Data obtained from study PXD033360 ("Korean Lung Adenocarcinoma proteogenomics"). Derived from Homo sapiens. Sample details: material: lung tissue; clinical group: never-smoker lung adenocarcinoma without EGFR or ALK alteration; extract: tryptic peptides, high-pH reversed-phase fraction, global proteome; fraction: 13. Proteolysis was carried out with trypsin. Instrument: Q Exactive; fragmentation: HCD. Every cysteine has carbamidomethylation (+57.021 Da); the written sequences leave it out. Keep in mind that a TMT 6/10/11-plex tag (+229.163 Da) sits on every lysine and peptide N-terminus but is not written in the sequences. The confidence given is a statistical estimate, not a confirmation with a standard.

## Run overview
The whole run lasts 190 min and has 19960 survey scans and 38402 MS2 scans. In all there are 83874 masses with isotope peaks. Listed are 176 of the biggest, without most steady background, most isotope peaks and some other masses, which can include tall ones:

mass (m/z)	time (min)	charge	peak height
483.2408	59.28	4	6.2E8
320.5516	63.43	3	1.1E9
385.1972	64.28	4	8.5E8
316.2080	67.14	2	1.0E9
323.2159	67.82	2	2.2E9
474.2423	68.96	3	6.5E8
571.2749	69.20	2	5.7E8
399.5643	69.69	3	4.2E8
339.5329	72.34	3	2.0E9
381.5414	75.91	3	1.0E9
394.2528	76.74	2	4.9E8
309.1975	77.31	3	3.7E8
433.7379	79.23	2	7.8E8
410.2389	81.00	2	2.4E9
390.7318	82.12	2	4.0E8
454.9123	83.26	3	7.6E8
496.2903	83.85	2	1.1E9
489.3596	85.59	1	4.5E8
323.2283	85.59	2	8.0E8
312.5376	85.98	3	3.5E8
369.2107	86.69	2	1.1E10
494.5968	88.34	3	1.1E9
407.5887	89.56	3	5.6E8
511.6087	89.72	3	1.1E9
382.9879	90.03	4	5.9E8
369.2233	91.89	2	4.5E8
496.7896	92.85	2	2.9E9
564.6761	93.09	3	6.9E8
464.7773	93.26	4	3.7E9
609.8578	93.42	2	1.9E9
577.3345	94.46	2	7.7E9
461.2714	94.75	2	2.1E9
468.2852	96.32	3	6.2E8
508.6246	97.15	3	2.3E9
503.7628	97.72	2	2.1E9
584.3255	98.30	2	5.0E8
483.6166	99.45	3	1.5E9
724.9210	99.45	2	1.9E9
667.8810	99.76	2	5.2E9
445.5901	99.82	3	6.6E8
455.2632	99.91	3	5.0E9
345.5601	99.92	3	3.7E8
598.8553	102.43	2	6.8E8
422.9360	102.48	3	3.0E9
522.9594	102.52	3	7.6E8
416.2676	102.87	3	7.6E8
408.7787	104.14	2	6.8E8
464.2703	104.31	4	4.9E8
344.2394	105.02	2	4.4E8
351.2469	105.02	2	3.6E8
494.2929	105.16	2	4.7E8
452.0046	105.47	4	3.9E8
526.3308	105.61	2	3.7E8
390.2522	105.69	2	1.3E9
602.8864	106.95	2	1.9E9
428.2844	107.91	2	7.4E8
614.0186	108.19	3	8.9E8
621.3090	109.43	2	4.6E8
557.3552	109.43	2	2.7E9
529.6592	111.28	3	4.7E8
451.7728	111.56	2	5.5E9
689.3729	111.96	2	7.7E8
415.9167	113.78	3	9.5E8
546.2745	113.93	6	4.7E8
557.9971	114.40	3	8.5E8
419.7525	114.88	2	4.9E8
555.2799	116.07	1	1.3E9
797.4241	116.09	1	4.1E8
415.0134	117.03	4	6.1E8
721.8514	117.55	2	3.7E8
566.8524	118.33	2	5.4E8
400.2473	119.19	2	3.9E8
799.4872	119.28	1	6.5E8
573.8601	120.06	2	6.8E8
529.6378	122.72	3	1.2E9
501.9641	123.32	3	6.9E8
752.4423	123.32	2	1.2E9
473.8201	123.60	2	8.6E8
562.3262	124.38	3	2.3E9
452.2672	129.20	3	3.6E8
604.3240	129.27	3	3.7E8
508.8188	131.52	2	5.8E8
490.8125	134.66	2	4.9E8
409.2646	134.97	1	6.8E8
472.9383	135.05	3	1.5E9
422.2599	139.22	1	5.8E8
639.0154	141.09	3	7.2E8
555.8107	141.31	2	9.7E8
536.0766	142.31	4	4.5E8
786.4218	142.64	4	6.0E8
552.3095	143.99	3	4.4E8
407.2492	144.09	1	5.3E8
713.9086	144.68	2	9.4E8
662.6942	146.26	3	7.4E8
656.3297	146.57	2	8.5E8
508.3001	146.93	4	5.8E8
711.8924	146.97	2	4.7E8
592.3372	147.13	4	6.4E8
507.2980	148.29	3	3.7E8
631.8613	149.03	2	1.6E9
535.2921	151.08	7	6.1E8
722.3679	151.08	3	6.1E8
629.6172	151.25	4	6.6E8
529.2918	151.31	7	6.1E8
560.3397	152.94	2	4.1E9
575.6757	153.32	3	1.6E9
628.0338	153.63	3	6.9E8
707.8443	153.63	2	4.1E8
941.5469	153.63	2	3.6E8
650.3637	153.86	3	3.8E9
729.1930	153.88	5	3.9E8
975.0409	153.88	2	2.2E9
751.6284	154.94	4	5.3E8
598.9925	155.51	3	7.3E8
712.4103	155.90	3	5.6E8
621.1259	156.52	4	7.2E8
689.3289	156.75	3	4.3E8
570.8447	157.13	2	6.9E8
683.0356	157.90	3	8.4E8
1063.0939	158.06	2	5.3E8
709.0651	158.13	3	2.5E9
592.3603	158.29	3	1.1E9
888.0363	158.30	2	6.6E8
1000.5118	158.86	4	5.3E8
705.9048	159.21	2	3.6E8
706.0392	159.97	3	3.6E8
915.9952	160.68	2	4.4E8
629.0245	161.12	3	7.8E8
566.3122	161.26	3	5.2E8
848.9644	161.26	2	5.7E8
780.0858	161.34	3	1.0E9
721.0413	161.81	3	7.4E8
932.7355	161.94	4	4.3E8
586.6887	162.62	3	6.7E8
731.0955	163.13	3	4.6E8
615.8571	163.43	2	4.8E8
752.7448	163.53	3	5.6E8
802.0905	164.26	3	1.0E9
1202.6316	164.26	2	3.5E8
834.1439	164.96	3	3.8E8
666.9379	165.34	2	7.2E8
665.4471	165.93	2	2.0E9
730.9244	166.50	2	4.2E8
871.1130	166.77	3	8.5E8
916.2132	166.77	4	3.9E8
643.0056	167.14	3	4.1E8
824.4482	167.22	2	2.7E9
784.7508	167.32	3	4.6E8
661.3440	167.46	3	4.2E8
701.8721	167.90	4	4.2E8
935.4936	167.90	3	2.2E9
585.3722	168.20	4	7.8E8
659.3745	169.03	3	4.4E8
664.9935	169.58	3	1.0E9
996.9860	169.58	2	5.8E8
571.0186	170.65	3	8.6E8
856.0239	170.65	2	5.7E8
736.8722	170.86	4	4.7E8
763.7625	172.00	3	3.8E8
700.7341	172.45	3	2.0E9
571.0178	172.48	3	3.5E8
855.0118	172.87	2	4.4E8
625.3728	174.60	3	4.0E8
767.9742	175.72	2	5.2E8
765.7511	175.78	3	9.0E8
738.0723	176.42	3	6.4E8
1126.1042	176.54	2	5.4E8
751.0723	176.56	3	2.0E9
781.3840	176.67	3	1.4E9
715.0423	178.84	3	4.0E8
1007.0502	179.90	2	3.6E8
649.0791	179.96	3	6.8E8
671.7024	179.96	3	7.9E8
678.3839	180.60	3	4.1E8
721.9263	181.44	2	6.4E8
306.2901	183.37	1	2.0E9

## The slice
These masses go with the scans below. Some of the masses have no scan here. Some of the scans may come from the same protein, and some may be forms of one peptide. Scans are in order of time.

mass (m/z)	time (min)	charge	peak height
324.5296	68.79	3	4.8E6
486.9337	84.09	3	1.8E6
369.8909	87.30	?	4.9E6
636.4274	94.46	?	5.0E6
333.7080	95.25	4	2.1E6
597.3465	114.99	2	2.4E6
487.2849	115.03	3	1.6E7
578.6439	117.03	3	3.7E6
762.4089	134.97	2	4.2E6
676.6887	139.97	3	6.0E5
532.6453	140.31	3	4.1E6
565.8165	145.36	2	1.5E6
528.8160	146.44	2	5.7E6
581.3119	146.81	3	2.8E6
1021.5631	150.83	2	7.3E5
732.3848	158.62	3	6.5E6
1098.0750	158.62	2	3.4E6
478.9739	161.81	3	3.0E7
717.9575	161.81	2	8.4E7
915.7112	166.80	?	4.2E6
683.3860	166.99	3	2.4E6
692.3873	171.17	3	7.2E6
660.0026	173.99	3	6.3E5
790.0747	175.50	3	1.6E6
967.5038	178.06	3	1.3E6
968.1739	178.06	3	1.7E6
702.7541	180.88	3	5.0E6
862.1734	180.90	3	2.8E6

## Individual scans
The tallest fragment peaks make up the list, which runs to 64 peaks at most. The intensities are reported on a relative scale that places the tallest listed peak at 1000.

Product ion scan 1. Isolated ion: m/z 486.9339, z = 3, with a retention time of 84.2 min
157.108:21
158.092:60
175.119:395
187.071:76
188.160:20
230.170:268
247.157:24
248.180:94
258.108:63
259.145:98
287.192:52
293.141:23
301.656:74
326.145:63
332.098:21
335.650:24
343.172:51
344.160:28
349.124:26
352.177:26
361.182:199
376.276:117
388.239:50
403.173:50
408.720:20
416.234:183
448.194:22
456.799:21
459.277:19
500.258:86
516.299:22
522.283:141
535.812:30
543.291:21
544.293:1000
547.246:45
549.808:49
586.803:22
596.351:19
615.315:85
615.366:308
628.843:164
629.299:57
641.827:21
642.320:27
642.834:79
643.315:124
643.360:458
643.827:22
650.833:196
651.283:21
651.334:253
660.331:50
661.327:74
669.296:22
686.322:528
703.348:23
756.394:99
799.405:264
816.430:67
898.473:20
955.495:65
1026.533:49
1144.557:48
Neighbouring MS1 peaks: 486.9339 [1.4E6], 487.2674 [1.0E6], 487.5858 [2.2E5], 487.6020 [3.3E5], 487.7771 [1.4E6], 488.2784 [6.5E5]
Assignment: GEAGVIGERGER (prob. 99%)
Assigned peaks:
175.119	y1
361.182	y3
259.145	y4^2
703.348	y6
352.177	y6^2
816.430	y7
408.720	y7^2
522.283	y10^2
586.803	y11^2
287.192	b1
416.234	b2
544.293	b4
643.360	b5
549.808	b9^2
642.834	b11^2
157.108	y1-H2O
158.092	y1-NH3
343.172	y3-H2O
500.258	y4-NH3
629.299	y5-NH3
686.322	y6-NH3
799.405	y7-NH3
898.473	y8-NH3
955.495	y9-NH3
1026.533	y10-NH3
388.239	a2
459.277	a3
516.299	a4
615.366	a5
187.071	GE internal
258.108	EAG internal
230.170	whole tag

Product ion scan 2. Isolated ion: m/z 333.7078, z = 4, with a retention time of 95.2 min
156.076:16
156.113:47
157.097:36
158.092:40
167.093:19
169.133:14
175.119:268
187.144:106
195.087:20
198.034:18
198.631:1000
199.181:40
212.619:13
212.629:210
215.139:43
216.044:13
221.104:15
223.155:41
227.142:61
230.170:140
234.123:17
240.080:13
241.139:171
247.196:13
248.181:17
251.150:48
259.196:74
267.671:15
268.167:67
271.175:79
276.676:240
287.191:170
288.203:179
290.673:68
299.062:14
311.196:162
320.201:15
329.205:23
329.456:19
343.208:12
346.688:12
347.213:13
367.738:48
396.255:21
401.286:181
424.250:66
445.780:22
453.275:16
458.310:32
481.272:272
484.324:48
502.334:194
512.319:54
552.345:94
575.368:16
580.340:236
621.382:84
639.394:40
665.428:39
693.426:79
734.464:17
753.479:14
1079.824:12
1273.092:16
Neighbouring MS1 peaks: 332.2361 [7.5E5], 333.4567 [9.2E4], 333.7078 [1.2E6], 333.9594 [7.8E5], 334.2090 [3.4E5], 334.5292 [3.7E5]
Assignment: GHGVLHTLIR (prob. 99%)
Assigned peaks:
175.119	y1
288.203	y2
401.286	y3
502.334	y4
639.394	y5
320.201	y5^2
287.191	b1
424.250	b2
212.629	b2^2
481.272	b3
241.139	b3^2
580.340	b4
290.673	b4^2
693.426	b5
347.213	b5^2
158.092	y1-NH3
271.175	y2-NH3
484.324	y4-H2O
621.382	y5-H2O
311.196	y5-H2O^2
734.464	y6-H2O
367.738	y6-H2O^2
445.780	y8-H2O^2
259.196	a1
396.255	a2
453.275	a3
552.345	a4
665.428	a5
329.205	parent-H2O^4
157.097	GV internal
167.093	HG-CO internal
187.144	TL-CO internal
195.087	HG internal
215.139	TL internal
223.155	LH-CO internal
251.150	LH internal
230.170	whole tag
329.456	parent-H2O^4 isotope

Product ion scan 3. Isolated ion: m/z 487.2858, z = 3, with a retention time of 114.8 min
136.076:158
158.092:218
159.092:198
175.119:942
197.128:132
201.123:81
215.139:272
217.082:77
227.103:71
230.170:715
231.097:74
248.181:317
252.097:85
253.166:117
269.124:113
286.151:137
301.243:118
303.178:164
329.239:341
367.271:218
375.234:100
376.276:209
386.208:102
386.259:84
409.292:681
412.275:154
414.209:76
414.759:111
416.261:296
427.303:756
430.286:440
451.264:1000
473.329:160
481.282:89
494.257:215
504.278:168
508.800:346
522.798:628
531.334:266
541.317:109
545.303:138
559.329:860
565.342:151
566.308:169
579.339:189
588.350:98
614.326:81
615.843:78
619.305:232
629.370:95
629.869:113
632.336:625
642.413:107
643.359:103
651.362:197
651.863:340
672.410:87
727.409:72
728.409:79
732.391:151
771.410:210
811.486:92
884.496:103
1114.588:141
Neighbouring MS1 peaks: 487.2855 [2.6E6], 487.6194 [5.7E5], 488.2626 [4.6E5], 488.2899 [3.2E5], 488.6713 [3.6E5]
Assignment: VTELRSELQR (prob. 99%)
Assigned peaks:
175.119	y1
303.178	y2
416.261	y3
545.303	y4
632.336	y5
451.264	y7^2
566.308	y9^2
329.239	b1
430.286	b2
559.329	b3
672.410	b4
414.759	b5^2
522.798	b7^2
579.339	b8^2
158.092	y1-NH3
286.151	y2-NH3
614.326	y5-H2O
771.410	y6-NH3
386.208	y6-NH3^2
884.496	y7-NH3
1114.588	y9-NH3
412.275	b2-H2O
541.317	b3-H2O
811.486	b5-NH3
301.243	a1
531.334	a3
481.282	parent-H2O^3
217.082	SE internal
231.097	TE internal
230.170	whole tag

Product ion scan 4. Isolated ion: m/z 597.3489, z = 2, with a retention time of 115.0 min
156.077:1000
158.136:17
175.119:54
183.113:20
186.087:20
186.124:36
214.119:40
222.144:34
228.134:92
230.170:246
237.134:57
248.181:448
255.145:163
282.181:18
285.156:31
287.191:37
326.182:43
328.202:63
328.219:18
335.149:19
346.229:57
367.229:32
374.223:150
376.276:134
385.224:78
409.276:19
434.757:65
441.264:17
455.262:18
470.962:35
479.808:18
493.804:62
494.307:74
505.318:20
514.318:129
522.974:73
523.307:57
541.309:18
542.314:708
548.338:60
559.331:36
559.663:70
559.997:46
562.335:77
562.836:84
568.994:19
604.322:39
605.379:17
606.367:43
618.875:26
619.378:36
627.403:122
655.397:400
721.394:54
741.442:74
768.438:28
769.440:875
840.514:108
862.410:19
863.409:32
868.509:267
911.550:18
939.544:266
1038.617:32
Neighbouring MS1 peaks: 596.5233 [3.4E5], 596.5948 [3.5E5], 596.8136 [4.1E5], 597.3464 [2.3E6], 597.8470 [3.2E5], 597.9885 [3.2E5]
Assignment: GSPAINVAVH (prob. 90%)
Assigned peaks:
156.077	y1
255.145	y2
326.182	y3
287.191	b1
374.223	b2
542.314	b4
655.397	b5
769.440	b6
868.509	b7
939.544	b8
1038.617	b9
237.134	y2-H2O
346.229	a2
514.318	a4
627.403	a5
741.442	a6
840.514	a7
911.550	a8
186.124	NV-CO internal
214.119	NV internal
228.134	IN internal
282.181	PAI internal
285.156	NVA internal
230.170	whole tag

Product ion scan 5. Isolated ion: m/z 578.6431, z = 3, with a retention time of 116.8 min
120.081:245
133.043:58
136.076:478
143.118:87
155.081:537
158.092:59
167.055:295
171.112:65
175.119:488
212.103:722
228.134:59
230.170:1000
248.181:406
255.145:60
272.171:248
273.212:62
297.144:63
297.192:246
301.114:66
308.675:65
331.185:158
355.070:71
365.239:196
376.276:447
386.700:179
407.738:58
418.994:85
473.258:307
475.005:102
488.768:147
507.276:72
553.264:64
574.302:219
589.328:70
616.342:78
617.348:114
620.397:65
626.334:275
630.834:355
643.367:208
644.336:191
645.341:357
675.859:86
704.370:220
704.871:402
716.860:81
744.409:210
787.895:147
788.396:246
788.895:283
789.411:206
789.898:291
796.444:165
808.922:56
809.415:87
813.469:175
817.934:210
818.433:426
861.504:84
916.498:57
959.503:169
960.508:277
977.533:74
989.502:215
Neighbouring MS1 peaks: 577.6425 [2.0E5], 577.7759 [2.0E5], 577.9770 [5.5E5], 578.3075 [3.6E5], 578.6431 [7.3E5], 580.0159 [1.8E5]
Assignment: none found

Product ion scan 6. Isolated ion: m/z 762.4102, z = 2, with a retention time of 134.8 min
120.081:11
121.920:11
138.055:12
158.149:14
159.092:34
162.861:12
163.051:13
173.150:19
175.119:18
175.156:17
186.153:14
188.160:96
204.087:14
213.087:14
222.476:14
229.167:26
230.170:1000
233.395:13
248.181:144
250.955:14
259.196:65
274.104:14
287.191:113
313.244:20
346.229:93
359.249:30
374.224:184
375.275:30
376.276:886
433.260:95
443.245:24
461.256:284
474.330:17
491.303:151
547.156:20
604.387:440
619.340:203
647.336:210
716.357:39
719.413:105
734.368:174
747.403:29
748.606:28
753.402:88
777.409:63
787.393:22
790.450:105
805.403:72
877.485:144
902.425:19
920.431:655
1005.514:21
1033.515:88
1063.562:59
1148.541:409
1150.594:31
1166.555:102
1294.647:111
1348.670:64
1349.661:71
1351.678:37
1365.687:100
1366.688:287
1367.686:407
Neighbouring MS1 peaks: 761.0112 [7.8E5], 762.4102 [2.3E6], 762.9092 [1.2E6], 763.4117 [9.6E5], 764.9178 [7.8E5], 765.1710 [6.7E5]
Assignment: GSSWSADLDK (prob. 99%)
Assigned peaks:
376.276	y1
491.303	y2
604.387	y3
719.413	y4
790.450	y5
877.485	y6
1063.562	y7
1150.594	y8
287.191	b1
374.224	b2
461.256	b3
647.336	b4
734.368	b5
805.403	b6
920.431	b7
1033.515	b8
1148.541	b9
359.249	y1-NH3
443.245	b3-H2O
716.357	b5-H2O
787.393	b6-H2O
902.425	b7-H2O
259.196	a1
346.229	a2
433.260	a3
619.340	a4
777.409	a6
1005.514	a8
753.402	parent-H2O^2
274.104	SAD internal
159.092	immonium W
230.170	whole tag

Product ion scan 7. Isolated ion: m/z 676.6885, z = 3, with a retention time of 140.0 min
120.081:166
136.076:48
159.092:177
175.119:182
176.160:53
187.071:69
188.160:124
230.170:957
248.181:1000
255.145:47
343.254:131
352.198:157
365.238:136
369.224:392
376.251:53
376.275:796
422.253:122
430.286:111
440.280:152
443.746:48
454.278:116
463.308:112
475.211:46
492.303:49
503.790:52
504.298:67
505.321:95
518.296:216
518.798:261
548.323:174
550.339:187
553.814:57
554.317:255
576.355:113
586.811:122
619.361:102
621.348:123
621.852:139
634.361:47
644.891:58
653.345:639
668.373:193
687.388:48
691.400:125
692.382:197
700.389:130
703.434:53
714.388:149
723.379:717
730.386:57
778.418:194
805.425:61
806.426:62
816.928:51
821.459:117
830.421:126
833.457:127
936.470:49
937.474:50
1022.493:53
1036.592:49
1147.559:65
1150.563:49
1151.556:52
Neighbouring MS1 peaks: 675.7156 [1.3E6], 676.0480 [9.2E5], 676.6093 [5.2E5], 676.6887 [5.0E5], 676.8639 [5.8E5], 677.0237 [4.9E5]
Assignment: LSLCFRPSDPGAEPPR (prob. 90%)
Assigned peaks:
175.119	y1
369.224	y3
723.379	y7
1022.493	y10
343.254	b1
430.286	b2
503.790	b6^2
653.345	b9^2
730.386	b11^2
830.421	b13^2
255.145	y2-NH3
352.198	y3-NH3
120.081	immonium F
230.170	whole tag

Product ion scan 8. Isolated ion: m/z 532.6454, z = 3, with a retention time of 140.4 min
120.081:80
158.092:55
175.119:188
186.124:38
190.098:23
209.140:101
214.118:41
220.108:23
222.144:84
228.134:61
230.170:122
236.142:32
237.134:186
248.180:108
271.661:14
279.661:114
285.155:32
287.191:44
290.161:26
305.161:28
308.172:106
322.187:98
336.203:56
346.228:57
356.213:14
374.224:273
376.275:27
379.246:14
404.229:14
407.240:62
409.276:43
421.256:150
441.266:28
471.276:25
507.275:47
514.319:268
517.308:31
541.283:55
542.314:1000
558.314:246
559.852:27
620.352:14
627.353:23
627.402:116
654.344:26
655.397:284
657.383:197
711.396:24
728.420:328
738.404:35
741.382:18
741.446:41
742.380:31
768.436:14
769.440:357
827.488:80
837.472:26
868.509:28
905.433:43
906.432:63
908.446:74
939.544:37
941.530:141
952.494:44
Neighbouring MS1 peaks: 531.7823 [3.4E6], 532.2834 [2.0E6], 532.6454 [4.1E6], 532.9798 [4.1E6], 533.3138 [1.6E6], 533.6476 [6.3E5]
Against scan 4, this peptide measures about 402.23 Da heavier. Shared peaks include scan 4's b1, b2, b4, b5, b6, b7 and b8. Shifted by that mass: that scan's y1 to 558.314 (y4 here), y2 to 657.383 (y5 here), y3 to 728.420 (y6 here).
Assignment: GSPAINVAVHVFR (prob. 99%)
Assigned peaks:
175.119	y1
322.187	y2
421.256	y3
558.314	y4
279.661	y4^2
657.383	y5
728.420	y6
827.488	y7
941.530	y8
287.191	b1
374.224	b2
471.276	b3
542.314	b4
655.397	b5
769.440	b6
868.509	b7
939.544	b8
158.092	y1-NH3
305.161	y2-NH3
404.229	y3-NH3
541.283	y4-NH3
356.213	b2-H2O
346.228	a2
514.319	a4
627.402	a5
741.446	a6
186.124	NV-CO internal
209.140	VH-CO internal
214.118	NV internal
228.134	IN internal
237.134	VH internal
285.155	NVA internal
308.172	AVH internal
336.203	VHV internal
407.240	VAVH internal
120.081	immonium F
230.170	whole tag

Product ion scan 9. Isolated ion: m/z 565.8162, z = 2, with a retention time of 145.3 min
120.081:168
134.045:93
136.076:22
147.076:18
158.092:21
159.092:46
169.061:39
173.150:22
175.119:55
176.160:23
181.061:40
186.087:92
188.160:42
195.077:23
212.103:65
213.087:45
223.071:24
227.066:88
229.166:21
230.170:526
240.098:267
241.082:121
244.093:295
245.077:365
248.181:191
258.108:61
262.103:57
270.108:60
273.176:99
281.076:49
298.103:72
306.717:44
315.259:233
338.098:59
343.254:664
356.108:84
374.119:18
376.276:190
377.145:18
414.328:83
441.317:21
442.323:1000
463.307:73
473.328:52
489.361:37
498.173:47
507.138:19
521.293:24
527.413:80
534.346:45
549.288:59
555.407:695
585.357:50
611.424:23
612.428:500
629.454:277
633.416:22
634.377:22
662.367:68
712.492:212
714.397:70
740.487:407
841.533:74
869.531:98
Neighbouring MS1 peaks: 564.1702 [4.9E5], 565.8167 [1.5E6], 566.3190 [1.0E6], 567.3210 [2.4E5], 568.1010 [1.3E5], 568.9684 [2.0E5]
Assignment: IVLGQEQD (prob. 90%); or LVLGQEQD (prob. 5%)
The sequence fits with Ile and with Leu.
Assigned peaks for the first candidate:
134.045	y1
262.103	y2
343.254	b1
442.323	b2
555.407	b3
612.428	b4
740.487	b5
869.531	b6
244.093	y2-H2O
245.077	y2-NH3
374.119	y3-NH3
315.259	a1
414.328	a2
527.413	a3
712.492	a5
841.533	a6
158.092	GQ-CO internal
186.087	GQ internal
240.098	QE-H2O internal
258.108	QE internal
230.170	whole tag

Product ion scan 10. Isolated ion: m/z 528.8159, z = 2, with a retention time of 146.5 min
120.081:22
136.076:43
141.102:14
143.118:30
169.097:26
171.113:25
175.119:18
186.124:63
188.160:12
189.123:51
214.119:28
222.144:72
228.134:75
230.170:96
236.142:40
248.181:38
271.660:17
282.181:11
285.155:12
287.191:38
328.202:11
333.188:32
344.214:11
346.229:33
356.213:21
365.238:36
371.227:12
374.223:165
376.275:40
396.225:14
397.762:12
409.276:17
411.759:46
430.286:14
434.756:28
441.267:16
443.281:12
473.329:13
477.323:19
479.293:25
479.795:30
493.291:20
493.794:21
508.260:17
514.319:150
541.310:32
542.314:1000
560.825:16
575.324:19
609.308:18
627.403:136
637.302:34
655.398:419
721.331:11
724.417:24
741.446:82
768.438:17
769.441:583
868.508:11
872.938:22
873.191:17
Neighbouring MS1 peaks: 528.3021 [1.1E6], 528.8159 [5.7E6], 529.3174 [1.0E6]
Compared with scan 4, the neutral mass is about 137.07 Da lighter. Shared peaks include that scan's b1, b2, b4, b5, b6 and b7.
Assignment: GSPAINVAV (prob. 99%)
Assigned peaks:
189.123	y2
287.191	b1
374.223	b2
542.314	b4
655.398	b5
769.441	b6
868.508	b7
171.113	y2-H2O
356.213	b2-H2O
346.229	a2
443.281	a3
514.319	a4
627.403	a5
741.446	a6
141.102	PA-CO internal
169.097	PA internal
186.124	NV-CO internal
214.119	NV internal
228.134	IN internal
282.181	PAI internal
285.155	NVA internal
396.225	PAIN internal
230.170	whole tag

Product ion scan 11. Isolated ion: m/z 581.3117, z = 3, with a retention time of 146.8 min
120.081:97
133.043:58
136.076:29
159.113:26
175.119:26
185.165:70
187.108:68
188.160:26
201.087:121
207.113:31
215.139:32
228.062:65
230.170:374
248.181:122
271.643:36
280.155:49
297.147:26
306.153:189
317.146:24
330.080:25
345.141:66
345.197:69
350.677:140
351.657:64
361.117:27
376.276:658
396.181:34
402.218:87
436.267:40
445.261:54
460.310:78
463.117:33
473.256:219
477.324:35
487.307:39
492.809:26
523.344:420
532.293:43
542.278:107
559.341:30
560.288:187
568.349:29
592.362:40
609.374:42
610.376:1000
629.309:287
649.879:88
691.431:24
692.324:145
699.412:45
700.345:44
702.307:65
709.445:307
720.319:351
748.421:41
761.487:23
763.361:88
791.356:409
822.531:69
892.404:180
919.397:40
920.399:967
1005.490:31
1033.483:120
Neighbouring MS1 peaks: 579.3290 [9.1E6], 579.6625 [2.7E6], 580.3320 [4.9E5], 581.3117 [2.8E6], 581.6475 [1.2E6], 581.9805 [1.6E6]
Assignment: DGASCAELVSFK (prob. 99%)
Assigned peaks:
376.276	y1
523.344	y2
610.376	y3
709.445	y4
822.531	y5
345.197	b1
402.218	b2
473.256	b3
560.288	b4
720.319	b5
791.356	b6
920.399	b7
1033.483	b8
592.362	y3-H2O
691.431	y4-H2O
542.278	b4-H2O
702.307	b5-H2O
445.261	a3
532.293	a4
692.324	a5
763.361	a6
892.404	a7
1005.490	a8
159.113	VS-CO internal
187.108	VS internal
201.087	AE internal
361.117	CAE internal
120.081	immonium F
133.043	immonium C(cam)
230.170	whole tag

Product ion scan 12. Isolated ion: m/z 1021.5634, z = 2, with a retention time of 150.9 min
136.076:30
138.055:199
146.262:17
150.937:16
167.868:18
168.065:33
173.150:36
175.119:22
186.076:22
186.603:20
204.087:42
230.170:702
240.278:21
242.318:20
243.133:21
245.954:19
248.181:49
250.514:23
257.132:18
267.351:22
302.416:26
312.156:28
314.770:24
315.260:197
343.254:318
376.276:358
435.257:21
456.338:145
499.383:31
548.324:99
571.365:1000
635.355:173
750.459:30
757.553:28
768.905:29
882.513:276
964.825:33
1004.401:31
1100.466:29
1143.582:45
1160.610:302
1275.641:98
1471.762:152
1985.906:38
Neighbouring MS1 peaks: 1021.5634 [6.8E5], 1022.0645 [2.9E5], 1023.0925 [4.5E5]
Assignment: ILDPVDPTNNVSGDK (prob. 99%)
Assigned peaks:
376.276	y1
548.324	y3
635.355	y4
1160.610	y9
1275.641	y10
1471.762	y12
343.254	b1
456.338	b2
571.365	b3
882.513	b6
1143.582	y9-NH3
315.260	a1
312.156	DPV internal
230.170	whole tag

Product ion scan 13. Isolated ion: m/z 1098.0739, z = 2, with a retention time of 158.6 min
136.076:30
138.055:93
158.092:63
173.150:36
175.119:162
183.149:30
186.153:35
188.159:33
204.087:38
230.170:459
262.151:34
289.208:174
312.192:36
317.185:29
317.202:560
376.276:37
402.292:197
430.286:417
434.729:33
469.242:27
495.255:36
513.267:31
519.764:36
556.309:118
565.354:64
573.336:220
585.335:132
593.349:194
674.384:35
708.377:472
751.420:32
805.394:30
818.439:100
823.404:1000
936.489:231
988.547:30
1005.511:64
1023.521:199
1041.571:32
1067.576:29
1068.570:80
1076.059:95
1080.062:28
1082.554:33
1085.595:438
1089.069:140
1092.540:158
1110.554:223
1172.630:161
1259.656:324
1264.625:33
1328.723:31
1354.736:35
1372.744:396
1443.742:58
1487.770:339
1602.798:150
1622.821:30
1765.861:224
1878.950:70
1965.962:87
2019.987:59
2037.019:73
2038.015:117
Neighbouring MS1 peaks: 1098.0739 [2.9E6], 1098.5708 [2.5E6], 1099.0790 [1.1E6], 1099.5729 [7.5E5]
Assignment: SIYDDISSPGLGSTPLTSR (prob. 99%)
Assigned peaks:
175.119	y1
262.151	y2
573.336	y5
674.384	y6
818.439	y8
988.547	y10
1085.595	y11
1172.630	y12
1259.656	y13
1372.744	y14
1487.770	y15
1602.798	y16
1765.861	y17
1878.950	y18
317.202	b1
430.286	b2
593.349	b3
708.377	b4
823.404	b5
936.489	b6
1023.521	b7
1110.554	b8
1264.625	b10
1622.821	b14
158.092	y1-NH3
556.309	y5-NH3
1067.576	y11-H2O
1068.570	y11-NH3
1354.736	y14-H2O
805.394	b5-H2O
1005.511	b7-H2O
1092.540	b8-H2O
289.208	a1
402.292	a2
565.354	a3
1082.554	a8
1089.069	parent-H2O^2
312.192	TPL internal
513.267	PGLGST internal
136.076	immonium Y
230.170	whole tag

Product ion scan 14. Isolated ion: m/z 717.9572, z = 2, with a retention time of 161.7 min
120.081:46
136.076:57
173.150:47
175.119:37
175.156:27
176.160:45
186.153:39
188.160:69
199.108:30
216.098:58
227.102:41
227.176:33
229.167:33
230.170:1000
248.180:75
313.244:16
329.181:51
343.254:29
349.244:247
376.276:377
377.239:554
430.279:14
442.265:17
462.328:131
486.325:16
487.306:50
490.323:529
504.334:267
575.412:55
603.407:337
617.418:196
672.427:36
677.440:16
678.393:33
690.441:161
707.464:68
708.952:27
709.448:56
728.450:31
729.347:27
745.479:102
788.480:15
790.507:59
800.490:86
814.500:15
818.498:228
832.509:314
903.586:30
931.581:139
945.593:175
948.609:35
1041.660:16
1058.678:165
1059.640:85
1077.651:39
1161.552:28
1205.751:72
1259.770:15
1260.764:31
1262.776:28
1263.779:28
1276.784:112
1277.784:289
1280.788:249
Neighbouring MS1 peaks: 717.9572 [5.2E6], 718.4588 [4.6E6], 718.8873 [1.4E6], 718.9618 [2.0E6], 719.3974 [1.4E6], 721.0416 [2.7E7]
Assignment: FLLSQLQK (prob. 99%)
Assigned peaks:
376.276	y1
504.334	y2
617.418	y3
745.479	y4
832.509	y5
945.593	y6
1058.678	y7
377.239	b1
490.323	b2
603.407	b3
690.441	b4
818.498	b5
931.581	b6
1059.640	b7
486.325	y2-H2O
487.306	y2-NH3
728.450	y4-NH3
814.500	y5-H2O
1041.660	y7-NH3
672.427	b4-H2O
800.490	b5-H2O
349.244	a1
462.328	a2
575.412	a3
790.507	a5
903.586	a6
708.952	parent-H2O^2
709.448	parent-NH3^2
216.098	SQ internal
227.176	LL internal
329.181	LSQ internal
442.265	LLSQ internal
120.081	immonium F
230.170	whole tag

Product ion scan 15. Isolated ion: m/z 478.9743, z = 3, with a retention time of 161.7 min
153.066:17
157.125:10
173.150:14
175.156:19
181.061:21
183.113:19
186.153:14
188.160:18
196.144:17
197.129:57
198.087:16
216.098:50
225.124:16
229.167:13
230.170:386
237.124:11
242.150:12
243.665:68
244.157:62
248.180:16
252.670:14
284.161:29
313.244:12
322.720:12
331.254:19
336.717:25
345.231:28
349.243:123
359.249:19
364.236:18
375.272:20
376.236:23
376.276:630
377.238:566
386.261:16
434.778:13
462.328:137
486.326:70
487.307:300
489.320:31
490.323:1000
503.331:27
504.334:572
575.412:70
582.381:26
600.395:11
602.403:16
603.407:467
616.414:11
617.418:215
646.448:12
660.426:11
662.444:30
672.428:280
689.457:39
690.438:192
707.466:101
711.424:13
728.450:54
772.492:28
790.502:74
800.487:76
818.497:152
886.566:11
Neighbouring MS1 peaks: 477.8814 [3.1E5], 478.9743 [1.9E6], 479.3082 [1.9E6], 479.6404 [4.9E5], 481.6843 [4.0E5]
The same neutral mass as scan 14, in a different charge state and at about the same time. Recurring here: scan 14's b1, b2, b3, b4, b5, y1, y2 and y3.
Assignment: FLLSQLQK (prob. 99%)
Assigned peaks:
376.276	y1
504.334	y2
252.670	y2^2
617.418	y3
377.238	b1
490.323	b2
603.407	b3
690.438	b4
818.497	b5
359.249	y1-NH3
486.326	y2-H2O
487.307	y2-NH3
244.157	y2-NH3^2
600.395	y3-NH3
728.450	y4-NH3
672.428	b4-H2O
800.487	b5-H2O
349.243	a1
462.328	a2
575.412	a3
662.444	a4
790.502	a5
198.087	SQ-H2O internal
216.098	SQ internal
242.150	QL internal
230.170	whole tag

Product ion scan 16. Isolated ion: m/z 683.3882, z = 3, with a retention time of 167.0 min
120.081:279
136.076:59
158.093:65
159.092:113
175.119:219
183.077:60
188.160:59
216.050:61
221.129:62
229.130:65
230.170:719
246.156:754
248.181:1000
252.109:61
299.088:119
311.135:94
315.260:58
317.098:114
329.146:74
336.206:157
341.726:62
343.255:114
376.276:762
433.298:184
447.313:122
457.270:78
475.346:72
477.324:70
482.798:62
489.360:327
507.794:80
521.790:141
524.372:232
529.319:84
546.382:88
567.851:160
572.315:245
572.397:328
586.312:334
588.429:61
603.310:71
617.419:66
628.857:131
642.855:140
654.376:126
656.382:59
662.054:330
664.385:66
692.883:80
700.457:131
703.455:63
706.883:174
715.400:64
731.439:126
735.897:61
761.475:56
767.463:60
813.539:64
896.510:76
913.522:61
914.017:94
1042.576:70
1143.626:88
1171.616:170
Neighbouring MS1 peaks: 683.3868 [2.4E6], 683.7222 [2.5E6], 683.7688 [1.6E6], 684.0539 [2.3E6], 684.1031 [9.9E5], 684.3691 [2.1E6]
Assignment: GLRDLEEEIQM(ox)LK (prob. 99%)
Assigned peaks:
376.276	y1
489.360	y2
336.206	b4^2
457.270	b6^2
1042.576	b7
521.790	b7^2
1171.616	b8
586.312	b8^2
642.855	b9^2
706.883	b10^2
572.397	y3-CH4SO
700.457	y4-CH4SO
813.539	y5-CH4SO
654.376	b4-NH3
767.463	b5-NH3
896.510	b6-NH3
1143.626	a8
662.054	parent-CH4SO^3
230.170	whole tag

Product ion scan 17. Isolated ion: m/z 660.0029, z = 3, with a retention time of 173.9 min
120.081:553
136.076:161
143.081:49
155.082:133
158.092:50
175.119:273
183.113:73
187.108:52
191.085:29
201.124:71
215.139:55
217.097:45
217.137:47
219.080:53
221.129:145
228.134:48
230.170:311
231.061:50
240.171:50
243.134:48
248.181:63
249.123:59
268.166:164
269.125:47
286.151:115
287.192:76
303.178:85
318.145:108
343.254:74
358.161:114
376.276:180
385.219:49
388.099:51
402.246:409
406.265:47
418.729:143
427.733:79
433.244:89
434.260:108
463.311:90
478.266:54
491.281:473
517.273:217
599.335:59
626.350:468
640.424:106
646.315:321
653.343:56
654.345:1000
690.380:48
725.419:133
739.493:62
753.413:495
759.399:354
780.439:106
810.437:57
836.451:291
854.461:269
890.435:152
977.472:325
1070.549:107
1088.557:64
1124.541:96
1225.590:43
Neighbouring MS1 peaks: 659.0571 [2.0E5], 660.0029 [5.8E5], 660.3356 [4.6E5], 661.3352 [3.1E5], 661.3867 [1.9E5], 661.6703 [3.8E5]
Assignment: GFGYVTFSMLEDVQR (prob. 99%)
Assigned peaks:
175.119	y1
303.178	y2
402.246	y3
517.273	y4
646.315	y5
759.399	y6
890.435	y7
977.472	y8
1124.541	y9
1225.590	y10
287.192	b1
434.260	b2
491.281	b3
654.345	b4
753.413	b5
854.461	b6
1088.557	b8
158.092	y1-NH3
286.151	y2-NH3
385.219	y3-NH3
836.451	b6-H2O
1070.549	b8-H2O
406.265	a2
626.350	a4
725.419	a5
183.113	VT-H2O internal
191.085	SM-CO internal
201.124	VT internal
215.139	LE-CO internal
219.080	SM internal
221.129	TF-CO internal
228.134	VQ internal
243.134	LE internal
249.123	TF internal
358.161	LED internal
120.081	immonium F
136.076	immonium Y
230.170	whole tag

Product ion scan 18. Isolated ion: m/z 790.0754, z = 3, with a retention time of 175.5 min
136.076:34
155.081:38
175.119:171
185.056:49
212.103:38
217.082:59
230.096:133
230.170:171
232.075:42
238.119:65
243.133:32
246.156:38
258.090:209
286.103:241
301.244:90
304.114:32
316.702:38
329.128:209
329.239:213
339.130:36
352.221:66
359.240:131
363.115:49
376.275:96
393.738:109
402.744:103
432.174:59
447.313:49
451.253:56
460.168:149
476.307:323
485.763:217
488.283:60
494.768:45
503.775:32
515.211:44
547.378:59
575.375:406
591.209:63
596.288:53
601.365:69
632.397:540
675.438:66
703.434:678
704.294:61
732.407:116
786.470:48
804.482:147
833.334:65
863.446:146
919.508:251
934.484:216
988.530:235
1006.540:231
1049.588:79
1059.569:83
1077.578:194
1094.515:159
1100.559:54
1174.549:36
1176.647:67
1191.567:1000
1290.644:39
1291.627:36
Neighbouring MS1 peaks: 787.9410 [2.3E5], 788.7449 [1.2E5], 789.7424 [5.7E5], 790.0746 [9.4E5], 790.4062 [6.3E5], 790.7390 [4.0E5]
Assignment: VFVGATDSAVPCAMMLELAR picked at isotope +1 (prob. 99%)
Assigned peaks:
175.119	y1
246.156	y2
359.240	y3
488.283	y4
601.365	y5
732.407	y6
863.446	y7
934.484	y8
1094.515	y9
1191.567	y10
596.288	y10^2
1290.644	y11
329.239	b1
476.307	b2
575.375	b3
632.397	b4
703.434	b5
804.482	b6
919.508	b7
1006.540	b8
1077.578	b9
1176.647	b10
1174.549	y10-NH3
786.470	b6-H2O
988.530	b8-H2O
1059.569	b9-H2O
301.244	a1
547.378	a3
675.438	a5
1049.588	a9
217.082	TD internal
230.096	PC-CO internal
232.075	CA internal
243.133	LE internal
258.090	PC internal
286.103	TDS-H2O internal
304.114	TDS internal
329.128	PCA internal
363.115	CAM internal
460.168	PCAM internal
591.209	PCAMM internal
704.294	PCAMML internal
230.170	whole tag

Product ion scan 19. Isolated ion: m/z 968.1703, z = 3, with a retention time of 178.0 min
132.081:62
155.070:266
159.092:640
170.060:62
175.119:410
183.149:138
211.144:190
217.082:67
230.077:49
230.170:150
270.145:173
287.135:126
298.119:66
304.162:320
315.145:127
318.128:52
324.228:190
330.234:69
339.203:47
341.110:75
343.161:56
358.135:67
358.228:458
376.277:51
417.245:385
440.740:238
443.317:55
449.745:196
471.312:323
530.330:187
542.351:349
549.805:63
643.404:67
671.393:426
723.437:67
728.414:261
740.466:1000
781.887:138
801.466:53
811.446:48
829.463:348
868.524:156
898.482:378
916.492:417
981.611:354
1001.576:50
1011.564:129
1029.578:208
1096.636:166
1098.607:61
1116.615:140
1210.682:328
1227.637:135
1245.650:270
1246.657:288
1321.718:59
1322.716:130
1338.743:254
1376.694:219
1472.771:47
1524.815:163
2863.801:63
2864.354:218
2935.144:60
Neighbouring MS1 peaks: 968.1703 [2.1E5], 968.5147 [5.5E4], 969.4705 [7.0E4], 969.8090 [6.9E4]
Assignment: QIAEGTSISEMWQNDLQPLLIER picked at isotope +2 (prob. 99%)
Assigned peaks:
175.119	y1
304.162	y2
417.245	y3
530.330	y4
740.466	y6
868.524	y7
981.611	y8
1096.636	y9
1210.682	y10
1338.743	y11
1524.815	y12
358.228	b1
471.312	b2
542.351	b3
671.393	b4
728.414	b5
829.463	b6
916.492	b7
1029.578	b8
1116.615	b9
1245.650	b10
1376.694	b11
287.135	y2-NH3
723.437	y6-NH3
1321.718	y11-NH3
811.446	b6-H2O
898.482	b7-H2O
1011.564	b8-H2O
1098.607	b9-H2O
1227.637	b10-H2O
330.234	a1
443.317	a2
801.466	a6
1001.576	a8
183.149	PL-CO internal
211.144	PL internal
217.082	SE internal
230.077	ND internal
315.145	WQ internal
318.128	MW internal
324.228	PLL internal
339.203	LQP internal
343.161	NDL internal
358.135	QND internal
159.092	immonium W
230.170	whole tag
1246.657	b10 isotope
1322.716	y11-NH3 isotope

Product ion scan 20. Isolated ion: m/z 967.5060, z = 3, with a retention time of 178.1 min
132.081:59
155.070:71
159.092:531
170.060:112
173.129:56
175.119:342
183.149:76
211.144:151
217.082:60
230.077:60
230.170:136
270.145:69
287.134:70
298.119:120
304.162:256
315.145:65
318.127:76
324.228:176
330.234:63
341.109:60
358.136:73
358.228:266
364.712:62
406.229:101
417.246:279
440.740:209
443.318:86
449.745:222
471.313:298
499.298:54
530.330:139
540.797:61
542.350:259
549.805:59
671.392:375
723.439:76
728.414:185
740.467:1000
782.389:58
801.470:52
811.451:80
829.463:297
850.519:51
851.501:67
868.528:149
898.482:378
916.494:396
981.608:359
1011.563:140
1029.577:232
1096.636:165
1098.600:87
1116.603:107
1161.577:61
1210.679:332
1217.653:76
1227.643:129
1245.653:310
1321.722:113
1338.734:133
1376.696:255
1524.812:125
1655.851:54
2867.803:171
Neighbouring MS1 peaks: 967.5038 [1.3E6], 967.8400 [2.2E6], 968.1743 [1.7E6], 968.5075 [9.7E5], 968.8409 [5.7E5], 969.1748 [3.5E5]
Assignment: QIAEGTSISEMWQNDLQPLLIER (prob. 99%)
Assigned peaks:
175.119	y1
304.162	y2
417.246	y3
530.330	y4
740.467	y6
868.528	y7
981.608	y8
1096.636	y9
1210.679	y10
1338.734	y11
1524.812	y12
1655.851	y13
358.228	b1
471.313	b2
542.350	b3
671.392	b4
728.414	b5
829.463	b6
916.494	b7
1029.577	b8
1116.603	b9
1245.653	b10
1376.696	b11
287.134	y2-NH3
723.439	y6-NH3
850.519	y7-H2O
851.501	y7-NH3
1321.722	y11-NH3
811.451	b6-H2O
898.482	b7-H2O
1011.563	b8-H2O
1098.600	b9-H2O
1227.643	b10-H2O
330.234	a1
443.318	a2
801.470	a6
1217.653	a10
183.149	PL-CO internal
211.144	PL internal
217.082	SE internal
230.077	ND internal
315.145	WQ internal
318.127	MW internal
324.228	PLL internal
358.136	QND internal
159.092	immonium W
230.170	whole tag

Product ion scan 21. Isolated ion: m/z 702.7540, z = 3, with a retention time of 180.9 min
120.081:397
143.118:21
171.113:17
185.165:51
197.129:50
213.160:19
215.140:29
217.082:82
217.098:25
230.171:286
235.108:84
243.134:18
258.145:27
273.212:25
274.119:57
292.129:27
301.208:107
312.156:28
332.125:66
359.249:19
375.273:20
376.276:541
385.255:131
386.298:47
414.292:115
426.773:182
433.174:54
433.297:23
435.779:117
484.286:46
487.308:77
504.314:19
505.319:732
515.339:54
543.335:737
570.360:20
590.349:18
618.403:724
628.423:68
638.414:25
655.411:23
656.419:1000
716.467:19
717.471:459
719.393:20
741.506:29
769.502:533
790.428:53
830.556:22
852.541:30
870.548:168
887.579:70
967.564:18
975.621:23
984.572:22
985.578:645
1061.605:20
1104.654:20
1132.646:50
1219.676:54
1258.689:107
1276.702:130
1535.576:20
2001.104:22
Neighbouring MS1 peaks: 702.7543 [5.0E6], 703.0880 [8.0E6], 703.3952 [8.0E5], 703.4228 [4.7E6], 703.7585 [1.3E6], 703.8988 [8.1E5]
Assignment: ALEIITDFSGIVLEK (prob. 99%)
Assigned peaks:
376.276	y1
505.319	y2
618.403	y3
717.471	y4
830.556	y5
887.579	y6
301.208	b1
414.292	b2
543.335	b3
656.419	b4
769.502	b5
870.548	b6
985.578	b7
1132.646	b8
1219.676	b9
1276.702	b10
359.249	y1-NH3
487.308	y2-H2O
435.779	y6-NH3^2
1104.654	y8-NH3
638.414	b4-H2O
852.541	b6-H2O
967.564	b7-H2O
1258.689	b10-H2O
273.212	a1
386.298	a2
515.339	a3
628.423	a4
741.506	a5
143.118	GI-CO internal
171.113	GI internal
185.165	IV-CO internal
197.129	IT-H2O internal
213.160	IV internal
215.140	IT internal
217.082	TD internal
217.098	FS-H2O internal
235.108	FS internal
243.134	LE internal
258.145	SGI internal
274.119	FSG-H2O internal
292.129	FSG internal
120.081	immonium F
230.171	whole tag

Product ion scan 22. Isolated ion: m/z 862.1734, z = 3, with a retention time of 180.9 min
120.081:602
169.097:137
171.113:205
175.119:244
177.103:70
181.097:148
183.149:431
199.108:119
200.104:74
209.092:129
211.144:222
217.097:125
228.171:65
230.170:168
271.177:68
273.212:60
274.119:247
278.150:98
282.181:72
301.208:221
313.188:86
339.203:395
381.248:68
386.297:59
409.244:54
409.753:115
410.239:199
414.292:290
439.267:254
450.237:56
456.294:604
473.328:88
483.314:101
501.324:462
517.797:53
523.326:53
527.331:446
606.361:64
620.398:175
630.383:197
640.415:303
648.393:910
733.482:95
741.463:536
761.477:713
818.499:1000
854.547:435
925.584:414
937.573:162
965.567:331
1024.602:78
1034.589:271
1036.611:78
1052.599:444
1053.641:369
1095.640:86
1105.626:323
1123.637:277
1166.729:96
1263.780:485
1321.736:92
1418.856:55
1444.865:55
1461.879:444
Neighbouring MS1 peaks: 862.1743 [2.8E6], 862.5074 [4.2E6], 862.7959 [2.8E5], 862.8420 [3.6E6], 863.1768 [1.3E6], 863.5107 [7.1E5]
Assignment: ALSFLGFSAPTPIQALTLAPAIR (prob. 99%)
Assigned peaks:
175.119	y1
456.294	y4
527.331	y5
640.415	y6
741.463	y7
854.547	y8
925.584	y9
1053.641	y10
1166.729	y11
1263.780	y12
1461.879	y14
301.208	b1
414.292	b2
501.324	b3
648.393	b4
761.477	b5
818.499	b6
965.567	b7
1052.599	b8
1123.637	b9
1321.736	b11
271.177	y2-NH3
439.267	y4-NH3
1036.611	y10-NH3
1444.865	y14-NH3
483.314	b3-H2O
630.383	b4-H2O
1034.589	b8-H2O
1105.626	b9-H2O
273.212	a1
386.297	a2
473.328	a3
620.398	a4
733.482	a5
937.573	a7
1024.602	a8
1095.640	a9
169.097	AP internal
171.113	LG internal
181.097	PT-H2O internal
183.149	PI-CO internal
199.108	PT internal
200.104	QA internal
211.144	PI internal
282.181	LAP internal
313.188	IQA internal
339.203	PIQ internal
409.244	PTPI internal
410.239	PIQA internal
523.326	PIQAL internal
120.081	immonium F
230.170	whole tag

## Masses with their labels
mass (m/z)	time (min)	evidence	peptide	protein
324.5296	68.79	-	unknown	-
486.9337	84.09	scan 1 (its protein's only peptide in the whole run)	GEAGVIGERGER	FCN1 (rests on one peptide)
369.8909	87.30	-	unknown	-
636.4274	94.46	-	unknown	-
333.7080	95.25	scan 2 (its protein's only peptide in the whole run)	GHGVLHTLIR	DCAF11 (rests on one peptide)
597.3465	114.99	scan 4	GSPAINVAVH	TTR
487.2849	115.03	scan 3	VTELRSELQR	HNRNPUL2
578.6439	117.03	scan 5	unknown	-
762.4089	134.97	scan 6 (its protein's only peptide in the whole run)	GSSWSADLDK	TNFRSF12A (rests on one peptide)
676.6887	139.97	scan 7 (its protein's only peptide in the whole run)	LSLCFRPSDPGAEPPR	FEZ2 (rests on one peptide)
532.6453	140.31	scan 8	GSPAINVAVHVFR	TTR
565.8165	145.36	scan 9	IVLGQEQD	APCS (or a close relative)
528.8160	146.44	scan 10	GSPAINVAV	TTR
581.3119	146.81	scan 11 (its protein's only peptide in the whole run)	DGASCAELVSFK	PCID2 (rests on one peptide)
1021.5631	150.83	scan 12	ILDPVDPTNNVSGDK	OAS2
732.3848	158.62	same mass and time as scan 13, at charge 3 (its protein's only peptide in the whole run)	SIYDDISSPGLGSTPLTSR	NUP35 (rests on one peptide)
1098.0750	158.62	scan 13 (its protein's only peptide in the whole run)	SIYDDISSPGLGSTPLTSR	NUP35 (rests on one peptide)
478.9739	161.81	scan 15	FLLSQLQK	OAS2
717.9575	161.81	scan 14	FLLSQLQK	OAS2
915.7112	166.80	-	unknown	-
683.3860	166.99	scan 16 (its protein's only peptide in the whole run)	GLRDLEEEIQM(ox)LK	ERC1 (rests on one peptide)
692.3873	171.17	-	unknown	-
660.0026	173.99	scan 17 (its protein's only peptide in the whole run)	GFGYVTFSMLEDVQR	RBM28 (rests on one peptide)
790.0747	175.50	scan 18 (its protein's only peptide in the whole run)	VFVGATDSAVPCAMMLELAR picked at isotope +1	QPCT (rests on one peptide)
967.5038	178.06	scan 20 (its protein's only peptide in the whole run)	QIAEGTSISEMWQNDLQPLLIER	QPCT (rests on one peptide)
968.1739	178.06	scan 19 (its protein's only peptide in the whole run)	QIAEGTSISEMWQNDLQPLLIER picked at isotope +2	QPCT (rests on one peptide)
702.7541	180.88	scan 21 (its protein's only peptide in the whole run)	ALEIITDFSGIVLEK	GTF3C3 (rests on one peptide)
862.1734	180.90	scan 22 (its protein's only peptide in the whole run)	ALSFLGFSAPTPIQALTLAPAIR	DDX24 (rests on one peptide)

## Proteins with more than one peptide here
- Scans 4, 8 and 10: 3 peptides of Transthyretin (TTR, P02766). These scans cover residues 42-54 of its 147 residues.
- Scans 12, 14 and 15: 2 peptides of 2'-5'-oligoadenylate synthase 2 (OAS2, P29728). These scans cover residues 291-305 and 623-630 of its 719 residues.
- Scans 18, 19 and 20: 2 peptides of Glutaminyl-peptide cyclotransferase (QPCT, Q16769). These scans cover residues 55-77 and 153-172 of its 361 residues.